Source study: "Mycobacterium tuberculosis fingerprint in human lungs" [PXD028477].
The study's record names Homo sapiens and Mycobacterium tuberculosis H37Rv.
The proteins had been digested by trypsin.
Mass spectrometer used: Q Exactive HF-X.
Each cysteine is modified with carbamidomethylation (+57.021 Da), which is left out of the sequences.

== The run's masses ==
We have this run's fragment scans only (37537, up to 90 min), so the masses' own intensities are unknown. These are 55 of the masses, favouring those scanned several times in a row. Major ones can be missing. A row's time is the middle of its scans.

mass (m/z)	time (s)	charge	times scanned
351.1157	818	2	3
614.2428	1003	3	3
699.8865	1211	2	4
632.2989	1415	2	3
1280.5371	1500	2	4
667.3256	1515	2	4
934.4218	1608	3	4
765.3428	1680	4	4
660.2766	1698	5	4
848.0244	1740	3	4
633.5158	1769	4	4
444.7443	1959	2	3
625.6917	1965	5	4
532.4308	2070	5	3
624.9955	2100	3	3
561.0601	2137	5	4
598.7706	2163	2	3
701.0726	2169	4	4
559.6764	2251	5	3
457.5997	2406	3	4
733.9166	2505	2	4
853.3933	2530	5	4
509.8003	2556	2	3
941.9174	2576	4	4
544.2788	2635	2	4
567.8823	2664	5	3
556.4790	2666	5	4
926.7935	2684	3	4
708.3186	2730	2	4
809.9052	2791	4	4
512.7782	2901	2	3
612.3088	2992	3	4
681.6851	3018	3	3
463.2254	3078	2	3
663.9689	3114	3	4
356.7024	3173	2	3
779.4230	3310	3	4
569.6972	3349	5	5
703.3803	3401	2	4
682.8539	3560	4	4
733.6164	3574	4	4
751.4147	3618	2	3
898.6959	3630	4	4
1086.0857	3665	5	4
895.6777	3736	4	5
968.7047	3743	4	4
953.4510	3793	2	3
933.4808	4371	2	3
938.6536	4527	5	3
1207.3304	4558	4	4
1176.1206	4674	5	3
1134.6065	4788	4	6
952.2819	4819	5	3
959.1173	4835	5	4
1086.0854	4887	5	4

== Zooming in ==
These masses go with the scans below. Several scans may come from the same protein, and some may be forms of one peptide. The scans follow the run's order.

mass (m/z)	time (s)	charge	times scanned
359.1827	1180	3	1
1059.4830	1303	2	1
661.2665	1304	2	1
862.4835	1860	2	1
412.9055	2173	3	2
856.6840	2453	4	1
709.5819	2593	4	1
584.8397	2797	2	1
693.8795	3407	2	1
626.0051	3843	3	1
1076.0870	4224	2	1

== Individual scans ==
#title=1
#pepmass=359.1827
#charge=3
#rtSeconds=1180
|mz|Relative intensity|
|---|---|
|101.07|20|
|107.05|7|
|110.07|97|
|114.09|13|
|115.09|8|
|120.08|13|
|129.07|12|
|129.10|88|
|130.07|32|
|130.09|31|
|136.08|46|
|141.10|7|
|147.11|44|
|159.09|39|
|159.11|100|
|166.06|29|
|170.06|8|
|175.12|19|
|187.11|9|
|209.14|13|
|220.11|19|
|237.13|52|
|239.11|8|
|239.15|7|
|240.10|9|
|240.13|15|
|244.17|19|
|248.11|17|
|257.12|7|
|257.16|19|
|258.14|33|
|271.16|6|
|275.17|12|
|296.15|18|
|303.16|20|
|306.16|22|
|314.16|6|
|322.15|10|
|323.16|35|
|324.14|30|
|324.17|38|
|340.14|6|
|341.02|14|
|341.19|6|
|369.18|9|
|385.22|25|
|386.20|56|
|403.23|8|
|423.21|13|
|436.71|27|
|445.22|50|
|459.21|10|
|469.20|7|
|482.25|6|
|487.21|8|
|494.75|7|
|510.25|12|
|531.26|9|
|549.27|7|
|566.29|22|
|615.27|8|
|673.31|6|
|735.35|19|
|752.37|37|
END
Assignments: 147.11 y1 +K, 275.17 y2 +Q, 403.23 y3 +Q, 566.29 y4 +Y, 752.37 y5 +W, 445.22 y6(2+) +H, 494.75 y7(2+) +V, 187.11 b2 +SV, 324.17 b3 +H, 510.25 b4 +W, 673.31 b5 +Y, 129.10 y1-H2O, 130.09 y1-NH3, 257.16 y2-H2O, 258.14 y2-NH3, 385.22 y3-H2O, 386.20 y3-NH3, 549.27 y4-NH3, 735.35 y5-NH3, 436.71 y6-NH3(2+), 306.16 b3-H2O, 159.11 a2, 482.25 a4, 209.14 int(VH-CO), 237.13 int(VH), 257.12 int(QQ), 296.15 int(HW-CO), 324.14 int(HW), 423.21 int(VHW), 487.21 int(HWY), 615.27 int(HWYQ), 101.07 Q immonium, 110.07 H immonium, 136.08 Y immonium, 159.09 W immonium
Call: SVHWYQQK - firm
Source protein: Immunoglobulin lambda variable 3-21 (IGLV3-21, P80748)

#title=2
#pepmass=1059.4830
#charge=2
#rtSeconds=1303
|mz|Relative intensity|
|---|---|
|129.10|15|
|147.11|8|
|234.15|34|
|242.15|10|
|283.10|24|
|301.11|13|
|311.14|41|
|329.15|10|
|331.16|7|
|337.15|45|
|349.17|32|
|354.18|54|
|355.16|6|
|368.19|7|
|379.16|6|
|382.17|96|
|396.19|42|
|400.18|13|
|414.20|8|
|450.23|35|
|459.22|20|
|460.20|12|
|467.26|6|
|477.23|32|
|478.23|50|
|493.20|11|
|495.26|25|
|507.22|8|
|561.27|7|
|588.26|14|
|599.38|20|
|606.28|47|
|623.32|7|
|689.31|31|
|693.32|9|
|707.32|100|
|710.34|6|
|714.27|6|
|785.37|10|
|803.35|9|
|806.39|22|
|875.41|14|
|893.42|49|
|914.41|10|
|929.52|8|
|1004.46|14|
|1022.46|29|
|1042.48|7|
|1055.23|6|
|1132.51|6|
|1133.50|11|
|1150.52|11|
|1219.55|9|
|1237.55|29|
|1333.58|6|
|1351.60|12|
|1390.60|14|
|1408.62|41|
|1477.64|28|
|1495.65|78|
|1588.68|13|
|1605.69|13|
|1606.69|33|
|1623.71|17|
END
Assignments: no assignments
Call: unassigned

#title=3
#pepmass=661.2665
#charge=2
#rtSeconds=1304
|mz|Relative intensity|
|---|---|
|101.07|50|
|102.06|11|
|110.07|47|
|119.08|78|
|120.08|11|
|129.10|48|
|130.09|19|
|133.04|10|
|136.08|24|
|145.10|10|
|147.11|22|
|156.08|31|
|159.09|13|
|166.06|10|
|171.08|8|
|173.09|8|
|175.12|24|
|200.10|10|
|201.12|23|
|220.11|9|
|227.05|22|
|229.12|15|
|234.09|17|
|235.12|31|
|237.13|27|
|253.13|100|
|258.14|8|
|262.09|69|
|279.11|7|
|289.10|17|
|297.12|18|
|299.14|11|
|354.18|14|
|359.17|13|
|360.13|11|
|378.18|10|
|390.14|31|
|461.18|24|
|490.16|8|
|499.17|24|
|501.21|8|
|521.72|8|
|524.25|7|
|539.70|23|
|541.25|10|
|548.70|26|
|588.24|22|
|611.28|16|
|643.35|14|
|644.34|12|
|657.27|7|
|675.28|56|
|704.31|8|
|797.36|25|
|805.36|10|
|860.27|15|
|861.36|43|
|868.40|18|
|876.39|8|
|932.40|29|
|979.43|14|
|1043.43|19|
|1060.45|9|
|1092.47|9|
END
Assignments: 156.08 y1 +H, 253.13 y2 +P, 354.18 y3 +T, 501.21 y4 +M(+15.99), 588.24 y5 +S, 675.28 y6 +S, 861.36 y7 +W, 932.40 y8 +A, 1060.45 y9 +Q, 262.09 b2 +TC, 390.14 b3 +Q, 461.18 b4 +A, 235.12 y2-H2O, 524.25 y5-CH4SO, 611.28 y6-CH4SO, 657.27 y6-H2O, 797.36 y7-CH4SO, 868.40 y8-CH4SO, 1043.43 y9-NH3, 521.72 y9-H2O(2+), 234.09 a2, 200.10 int(QA), 289.10 int(CQ), 360.13 int(CQA), 101.07 Q immonium, 110.07 H immonium, 133.04 C(cam) immonium, 159.09 W immonium
Call: TCQAWSSM(+15.99)TPH - firm
Source protein: Apolipoprotein(a) (LPA, P08519) (or a close relative)

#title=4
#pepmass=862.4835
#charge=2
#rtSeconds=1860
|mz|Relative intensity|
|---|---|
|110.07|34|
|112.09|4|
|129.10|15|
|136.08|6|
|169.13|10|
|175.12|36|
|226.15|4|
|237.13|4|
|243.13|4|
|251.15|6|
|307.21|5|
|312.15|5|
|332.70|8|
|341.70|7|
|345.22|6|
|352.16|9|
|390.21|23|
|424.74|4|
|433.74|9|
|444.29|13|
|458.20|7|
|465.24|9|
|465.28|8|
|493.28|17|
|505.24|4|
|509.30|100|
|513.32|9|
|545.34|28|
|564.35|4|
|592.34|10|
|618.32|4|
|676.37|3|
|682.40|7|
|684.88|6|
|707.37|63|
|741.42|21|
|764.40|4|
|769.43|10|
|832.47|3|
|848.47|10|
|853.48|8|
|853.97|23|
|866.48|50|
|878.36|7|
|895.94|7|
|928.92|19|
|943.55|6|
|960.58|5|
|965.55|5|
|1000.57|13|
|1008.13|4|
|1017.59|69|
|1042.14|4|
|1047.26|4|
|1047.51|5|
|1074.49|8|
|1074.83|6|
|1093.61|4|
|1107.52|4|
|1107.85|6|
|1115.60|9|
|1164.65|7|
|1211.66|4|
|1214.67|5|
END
Assignments: 175.12 y1 +R, 513.32 y4 +PQL, 960.58 y8, 1017.59 y9 +G, 509.30 y9(2+), 684.88 y12(2+) +HVD, 741.42 y13(2+) +L, 243.13 b2 +LE, 493.28 b4 +LH, 592.34 b5 +V, 707.37 b6 +D, 764.40 b7 +G, 1211.66 b11, 943.55 y8-NH3, 1000.57 y9-NH3, 1115.60 y10-NH3, 1214.67 y11-NH3, 676.37 y12-NH3(2+), 465.28 a4, 564.35 a5, 853.48 precursor-H2O(2+), 853.97 precursor-NH3(2+), 237.13 int(HV), 251.15 int(LH), 352.16 int(HVD), 465.24 int(LHVD), 110.07 H immonium, 112.09 R-NH3 immonium
Call: LELHVDGPPPRPQLR - firm
Source protein: Alpha-1B-glycoprotein (A1BG, P04217)

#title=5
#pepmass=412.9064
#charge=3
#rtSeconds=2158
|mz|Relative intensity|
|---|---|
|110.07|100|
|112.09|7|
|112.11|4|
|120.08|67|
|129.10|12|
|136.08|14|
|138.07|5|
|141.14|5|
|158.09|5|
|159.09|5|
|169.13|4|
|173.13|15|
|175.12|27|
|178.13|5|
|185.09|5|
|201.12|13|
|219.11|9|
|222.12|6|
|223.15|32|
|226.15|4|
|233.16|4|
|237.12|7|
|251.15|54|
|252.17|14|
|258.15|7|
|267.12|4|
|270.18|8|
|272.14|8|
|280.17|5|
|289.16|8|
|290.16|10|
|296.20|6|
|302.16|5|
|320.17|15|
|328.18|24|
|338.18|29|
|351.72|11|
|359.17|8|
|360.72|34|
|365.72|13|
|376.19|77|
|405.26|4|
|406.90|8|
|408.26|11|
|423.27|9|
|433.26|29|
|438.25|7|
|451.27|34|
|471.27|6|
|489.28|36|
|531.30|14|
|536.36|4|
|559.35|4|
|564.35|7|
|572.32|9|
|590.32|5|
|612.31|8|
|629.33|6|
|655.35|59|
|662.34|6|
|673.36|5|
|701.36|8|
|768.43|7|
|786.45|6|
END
Assignments: 175.12 y1 +R, 289.16 y2 +N, 376.19 y3 +S, 489.28 y4 +L, 590.32 y5 +T, 673.36 y6 +T(-18.01), 786.45 y7 +L, 251.15 b2 +HL, 338.18 b3 +S, 451.27 b4 +L, 564.35 b5 +L, 158.09 y1-NH3, 272.14 y2-NH3, 359.17 y3-NH3, 471.27 y4-H2O, 572.32 y5-H2O, 655.35 y6-H2O, 328.18 y6-H2O(2+), 768.43 y7-H2O, 320.17 b3-H2O, 433.26 b4-H2O, 365.72 b7-H2O(2+), 223.15 a2, 423.27 a4, 536.36 a5, 406.90 precursor-H2O(3+), 173.13 int(LS-CO), 185.09 int(T(-18.01)T), 201.12 int(LS), 110.07 H immonium, 112.09 R-NH3 immonium
Call: HLSLLT(-18.01)TLSNR - fair; else HLSLLTT(-18.01)LSNR - speculative
The fragments leave the site open.
Source protein: Vitamin D-binding protein (GC, P02774)

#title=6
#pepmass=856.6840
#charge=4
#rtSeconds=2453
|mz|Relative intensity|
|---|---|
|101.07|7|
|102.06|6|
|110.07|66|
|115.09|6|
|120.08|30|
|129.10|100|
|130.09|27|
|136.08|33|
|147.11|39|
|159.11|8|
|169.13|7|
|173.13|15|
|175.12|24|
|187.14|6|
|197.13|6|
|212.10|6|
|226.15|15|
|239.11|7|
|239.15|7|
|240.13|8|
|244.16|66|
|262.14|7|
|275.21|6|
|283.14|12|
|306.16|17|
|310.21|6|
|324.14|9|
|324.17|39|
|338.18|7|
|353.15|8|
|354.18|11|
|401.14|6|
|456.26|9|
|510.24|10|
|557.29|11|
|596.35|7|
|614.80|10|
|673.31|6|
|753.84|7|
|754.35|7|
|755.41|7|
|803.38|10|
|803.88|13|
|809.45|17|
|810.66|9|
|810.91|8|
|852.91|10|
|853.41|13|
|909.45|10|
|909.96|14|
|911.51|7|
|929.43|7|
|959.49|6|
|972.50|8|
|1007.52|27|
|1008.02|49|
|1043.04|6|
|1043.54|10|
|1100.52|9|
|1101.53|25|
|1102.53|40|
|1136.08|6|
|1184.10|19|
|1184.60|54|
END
Relative to scan 1, the neutral mass is about 2348.18 Da heavier. Recurring here: that scan's b3, b4 and b5.
Assignments: 175.12 y1 +R, 755.41 y7, 911.51 y8 +R, 456.26 y8(2+), 557.29 y10(2+) +SD, 614.80 y11(2+) +D, 753.84 y13(2+) +YD, 803.38 y14(2+) +V, 852.91 y15(2+) +V, 909.45 y16(2+) +L, 1007.52 y18(2+) +PV, 1043.04 y19(2+) +A, 1184.10 y22(2+) +PGQ, 324.17 b3 +SVH, 510.24 b4 +W, 673.31 b5 +Y, 929.43 b7 +QQ, 306.16 b3-H2O, 159.11 a2, 283.14 int(PGQ), 310.21 int(PVL), 354.18 int(PGQA), 101.07 Q immonium, 102.06 E immonium, 110.07 H immonium, 136.08 Y immonium, 754.35 y13(2+) iso1, 803.88 y14(2+) iso1, 853.41 y15(2+) iso1, 909.96 y16(2+) iso1, 1008.02 y18(2+) iso1, 1043.54 y19(2+) iso1
Call: SVHWYQQKPGQAPVLVVYDDSDRPSGIPER - firm
Source protein: Immunoglobulin lambda variable 3-21 (IGLV3-21, P80748)

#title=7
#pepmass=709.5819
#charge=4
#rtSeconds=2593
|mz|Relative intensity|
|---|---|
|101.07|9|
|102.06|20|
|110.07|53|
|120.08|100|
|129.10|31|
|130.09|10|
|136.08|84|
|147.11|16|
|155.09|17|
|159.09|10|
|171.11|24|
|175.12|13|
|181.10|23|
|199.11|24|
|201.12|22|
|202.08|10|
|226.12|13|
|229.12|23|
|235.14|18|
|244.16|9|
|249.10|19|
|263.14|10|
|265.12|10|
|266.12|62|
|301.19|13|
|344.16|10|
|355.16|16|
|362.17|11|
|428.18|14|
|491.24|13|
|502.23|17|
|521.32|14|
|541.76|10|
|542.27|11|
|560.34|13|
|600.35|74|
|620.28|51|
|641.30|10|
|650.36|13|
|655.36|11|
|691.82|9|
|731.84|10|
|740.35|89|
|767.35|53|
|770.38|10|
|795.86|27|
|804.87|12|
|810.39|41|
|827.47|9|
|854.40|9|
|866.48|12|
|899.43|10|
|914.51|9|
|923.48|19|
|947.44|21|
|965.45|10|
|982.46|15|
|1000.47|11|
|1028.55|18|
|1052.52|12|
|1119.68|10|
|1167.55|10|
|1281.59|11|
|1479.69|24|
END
Assignments: 147.11 y1 +K, 521.32 y4 +AFR, 650.36 y5 +E, 810.39 y6 +C, 923.48 y7 +I, 1052.52 y8 +E, 1167.55 y9 +D, 1281.59 y10 +N, 641.30 y10(2+), 691.82 y11(2+) +T, 1479.69 y12 +P, 740.35 y12(2+), 804.87 y13(2+) +E, 854.40 y14(2+) +V, 266.12 b2 +HQ, 491.24 b4 +PQ, 620.28 b5 +E, 767.35 b6 +F, 965.45 b8 +PT, 129.10 y1-H2O, 130.09 y1-NH3, 731.84 y12-NH3(2+), 795.86 y13-H2O(2+), 249.10 b2-NH3, 947.44 b8-H2O, 171.11 int(PT-CO), 181.10 int(PT-H2O), 199.11 int(PT), 201.12 int(VE-CO), 226.12 int(QP), 229.12 int(VE), 235.14 int(YV-CO), 263.14 int(YV), 265.12 int(TY), 344.16 int(PTY-H2O), 355.16 int(PQE), 362.17 int(PTY), 428.18 int(PTND), 502.23 int(PQEF), 101.07 Q immonium, 102.06 E immonium, 110.07 H immonium, 120.08 F immonium, 136.08 Y immonium
Call: HQPQEFPTYVEPTNDEICEAFRK - firm
Source protein: Vitamin D-binding protein (GC, P02774)
Likely also present: HQLYIDETVNSNIPTNLR [z=3] - 175.12 y1, 542.27 b4, 600.35 y5, 655.36 b5, 770.38 b6, 827.47 y7, 899.43 b7, 914.51 y8, 1000.47 b8, 1028.55 y9

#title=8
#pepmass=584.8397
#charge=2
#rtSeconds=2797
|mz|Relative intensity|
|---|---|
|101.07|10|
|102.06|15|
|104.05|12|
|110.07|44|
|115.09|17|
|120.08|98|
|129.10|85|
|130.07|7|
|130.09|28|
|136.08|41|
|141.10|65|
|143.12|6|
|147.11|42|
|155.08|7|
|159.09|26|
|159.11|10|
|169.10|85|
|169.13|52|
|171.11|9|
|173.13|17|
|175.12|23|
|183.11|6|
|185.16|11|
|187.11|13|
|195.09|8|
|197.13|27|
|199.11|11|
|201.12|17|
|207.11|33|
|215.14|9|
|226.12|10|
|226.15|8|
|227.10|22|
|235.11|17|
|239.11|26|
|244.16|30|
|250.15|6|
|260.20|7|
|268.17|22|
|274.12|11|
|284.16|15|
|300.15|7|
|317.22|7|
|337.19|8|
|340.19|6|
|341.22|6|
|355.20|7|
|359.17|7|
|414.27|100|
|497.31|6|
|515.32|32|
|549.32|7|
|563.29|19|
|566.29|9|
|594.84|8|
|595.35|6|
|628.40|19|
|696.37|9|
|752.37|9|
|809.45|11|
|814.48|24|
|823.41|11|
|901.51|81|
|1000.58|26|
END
Assignments: 147.11 y1 +K, 260.20 y2 +L, 317.22 y3 +G, 414.27 y4 +P, 515.32 y5 +T, 628.40 y6 +I, 814.48 y7 +W, 901.51 y8 +S, 1000.58 y9 +V, 549.32 y10(2+) +P, 169.10 b2 +AP, 268.17 b3 +V, 355.20 b4 +S, 129.10 y1-H2O, 130.09 y1-NH3, 497.31 y5-H2O, 250.15 b3-H2O, 337.19 b4-H2O, 141.10 a2, 143.12 int(GL-CO), 155.08 int(PG), 159.11 int(VS-CO), 169.13 int(PV-CO), 171.11 int(GL), 187.11 int(VS), 197.13 int(PV), 199.11 int(TP), 215.14 int(IT), 274.12 int(SW), 284.16 int(PVS), 159.09 W immonium
Call: APVSWITPGLK - firm
Source protein: Alpha-1B-glycoprotein (A1BG, P04217)

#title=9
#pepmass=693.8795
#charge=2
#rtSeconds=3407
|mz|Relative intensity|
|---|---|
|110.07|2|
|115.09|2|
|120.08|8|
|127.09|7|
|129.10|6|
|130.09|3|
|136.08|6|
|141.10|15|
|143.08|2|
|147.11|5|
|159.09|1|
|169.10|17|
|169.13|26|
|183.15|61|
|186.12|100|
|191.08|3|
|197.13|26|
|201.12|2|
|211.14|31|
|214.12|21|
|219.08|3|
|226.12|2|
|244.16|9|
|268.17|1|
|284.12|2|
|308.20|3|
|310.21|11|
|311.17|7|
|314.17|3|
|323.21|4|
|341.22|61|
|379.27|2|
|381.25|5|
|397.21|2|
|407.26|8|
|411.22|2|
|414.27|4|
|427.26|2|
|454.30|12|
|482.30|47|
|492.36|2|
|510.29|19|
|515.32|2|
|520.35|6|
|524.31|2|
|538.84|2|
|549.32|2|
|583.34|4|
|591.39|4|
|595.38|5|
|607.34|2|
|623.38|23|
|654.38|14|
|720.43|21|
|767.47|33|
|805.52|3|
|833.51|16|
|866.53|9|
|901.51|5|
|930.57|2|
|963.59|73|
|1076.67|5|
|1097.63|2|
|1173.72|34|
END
Against scan 8, the neutral mass is about 218.08 Da heavier. The peaks in common include that scan's y1, y4, y5, y8 and y10(2+).
Assignments: 147.11 y1 +K, 414.27 y4 +PGL, 515.32 y5 +T, 901.51 y8 +SWI, 1097.63 y10 +PV, 549.32 y10(2+), 219.08 b2 +SM, 129.10 y1-H2O, 130.09 y1-NH3, 191.08 a2, 159.09 W immonium
Call: SMAPVSWITPGLK - tentative
Source protein: Alpha-1B-glycoprotein (A1BG, P04217), if the peptide is right

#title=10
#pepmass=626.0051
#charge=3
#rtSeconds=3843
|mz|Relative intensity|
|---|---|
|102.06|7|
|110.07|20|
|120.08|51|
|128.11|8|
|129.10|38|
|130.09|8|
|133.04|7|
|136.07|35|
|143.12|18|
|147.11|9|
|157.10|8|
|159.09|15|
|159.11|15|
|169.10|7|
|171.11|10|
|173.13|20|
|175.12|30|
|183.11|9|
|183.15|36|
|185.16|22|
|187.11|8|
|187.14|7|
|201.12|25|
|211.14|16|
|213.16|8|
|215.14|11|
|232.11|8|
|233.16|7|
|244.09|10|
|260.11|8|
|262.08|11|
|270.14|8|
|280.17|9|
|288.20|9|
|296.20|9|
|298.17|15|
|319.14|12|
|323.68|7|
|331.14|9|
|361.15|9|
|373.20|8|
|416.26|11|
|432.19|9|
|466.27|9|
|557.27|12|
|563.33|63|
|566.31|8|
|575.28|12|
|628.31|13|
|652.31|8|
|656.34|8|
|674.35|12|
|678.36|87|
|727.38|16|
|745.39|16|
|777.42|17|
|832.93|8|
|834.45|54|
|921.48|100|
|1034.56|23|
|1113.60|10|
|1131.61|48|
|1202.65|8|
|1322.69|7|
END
Assignments: 175.12 y1 +R, 288.20 y2 +L, 416.26 y3 +Q, 563.33 y4 +F, 678.36 y5 +D, 777.42 y6 +V, 834.45 y7 +G, 921.48 y8 +S, 1034.56 y9 +L, 1131.61 y10 +P, 566.31 y10(2+), 1202.65 y11 +A, 201.12 b2 +VT, 575.28 b5 +LTC, 674.35 b6 +V, 745.39 b7 +A, 1113.60 y10-H2O, 183.11 b2-H2O, 296.20 b3-H2O, 557.27 b5-H2O, 656.34 b6-H2O, 727.38 b7-H2O, 173.13 a2, 129.10 int(GV-CO), 143.12 int(VA-CO), 157.10 int(GV), 169.10 int(AP), 171.11 int(VA), 183.15 int(PL-CO), 187.14 int(TL-CO), 211.14 int(PL), 215.14 int(TL), 232.11 int(CV-CO), 260.11 int(CV), 262.08 int(TC), 280.17 int(PLS-H2O), 298.17 int(PLS), 331.14 int(CVA), 361.15 int(TCV), 432.19 int(TCVA), 120.08 F immonium, 133.04 C(cam) immonium
Call: VTLTCVAPLSGVDFQLR - firm
Source protein: Alpha-1B-glycoprotein (A1BG, P04217)

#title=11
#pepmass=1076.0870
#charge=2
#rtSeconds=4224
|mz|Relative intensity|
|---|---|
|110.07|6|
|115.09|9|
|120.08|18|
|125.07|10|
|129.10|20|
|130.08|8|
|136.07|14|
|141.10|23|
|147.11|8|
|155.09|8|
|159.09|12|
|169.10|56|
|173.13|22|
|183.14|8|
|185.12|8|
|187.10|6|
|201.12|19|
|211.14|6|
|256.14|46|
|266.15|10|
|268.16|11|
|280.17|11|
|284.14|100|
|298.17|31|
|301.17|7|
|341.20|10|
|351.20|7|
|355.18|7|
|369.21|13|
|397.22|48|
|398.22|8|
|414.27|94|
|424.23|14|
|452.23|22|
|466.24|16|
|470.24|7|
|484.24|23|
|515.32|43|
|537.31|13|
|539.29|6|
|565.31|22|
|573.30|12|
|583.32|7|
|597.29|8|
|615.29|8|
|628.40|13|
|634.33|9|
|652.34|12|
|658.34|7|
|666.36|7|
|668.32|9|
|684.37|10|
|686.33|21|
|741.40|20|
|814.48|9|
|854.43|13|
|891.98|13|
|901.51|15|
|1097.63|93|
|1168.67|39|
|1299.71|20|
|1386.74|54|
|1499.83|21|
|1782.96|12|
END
Against scan 8, this peptide measures about 982.49 Da heavier. Recurring here: that scan's y1, y4, y5, y6, y7 and y8. Shifted by that mass: scan 8's y3 to 1299.71 (y12 here).
Assignments: 147.11 y1 +K, 414.27 y4 +PGL, 515.32 y5 +T, 628.40 y6 +I, 814.48 y7 +W, 901.51 y8 +S, 1097.63 y10 +PV, 1168.67 y11 +A, 1299.71 y12 +M, 1386.74 y13 +S, 1499.83 y14 +L, 1782.96 y16 +PW, 891.98 y16(2+), 201.12 b2 +SL, 298.17 b3 +P, 369.21 b4 +A, 652.34 b6 +PW, 129.10 y1-H2O, 280.17 b3-H2O, 351.20 b4-H2O, 634.33 b6-H2O, 173.13 a2, 256.14 int(PW-CO), 266.15 int(PAP), 268.16 int(APV), 284.14 int(PW), 397.22 int(PWL), 452.23 int(PAPW), 470.24 int(PVSW), 565.31 int(PAPWL), 583.32 int(PVSWI), 615.29 int(PWLSM), 684.37 int(PVSWIT), 686.33 int(PWLSMA), 159.09 W immonium
Call: SLPAPWLSMAPVSWITPGLK - firm
Source protein: Alpha-1B-glycoprotein (A1BG, P04217)

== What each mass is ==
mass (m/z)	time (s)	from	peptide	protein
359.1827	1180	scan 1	SVHWYQQK	IGLV3-21
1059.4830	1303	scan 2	unassigned	-
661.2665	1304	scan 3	TCQAWSSM(+15.99)TPH	LPA (or a close relative)
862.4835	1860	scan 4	LELHVDGPPPRPQLR	A1BG
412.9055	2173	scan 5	HLSLLT(-18.01)TLSNR (site uncertain)	GC
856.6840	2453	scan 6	SVHWYQQKPGQAPVLVVYDDSDRPSGIPER	IGLV3-21
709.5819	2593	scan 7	HQPQEFPTYVEPTNDEICEAFRK	GC
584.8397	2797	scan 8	APVSWITPGLK	A1BG
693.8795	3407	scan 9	SMAPVSWITPGLK (uncertain)	A1BG, if the peptide is right
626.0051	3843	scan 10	VTLTCVAPLSGVDFQLR	A1BG
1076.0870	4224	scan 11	SLPAPWLSMAPVSWITPGLK	A1BG

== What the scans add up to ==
- Scans 1 and 6: 2 peptides of Immunoglobulin lambda variable 3-21 (IGLV3-21, P80748). These scans cover residues 50-79 of its 117 residues.
- Scans 4, 8, 10 and 11: 4 peptides of Alpha-1B-glycoprotein (A1BG, P04217). These scans cover residues 115-134, 228-244 and 392-406 of its 495 residues. Scan 9 may belong here too.
- Scans 5 and 7: 2 peptides of Vitamin D-binding protein (GC, P02774). These scans cover residues 128-150 and 208-218 of its 474 residues.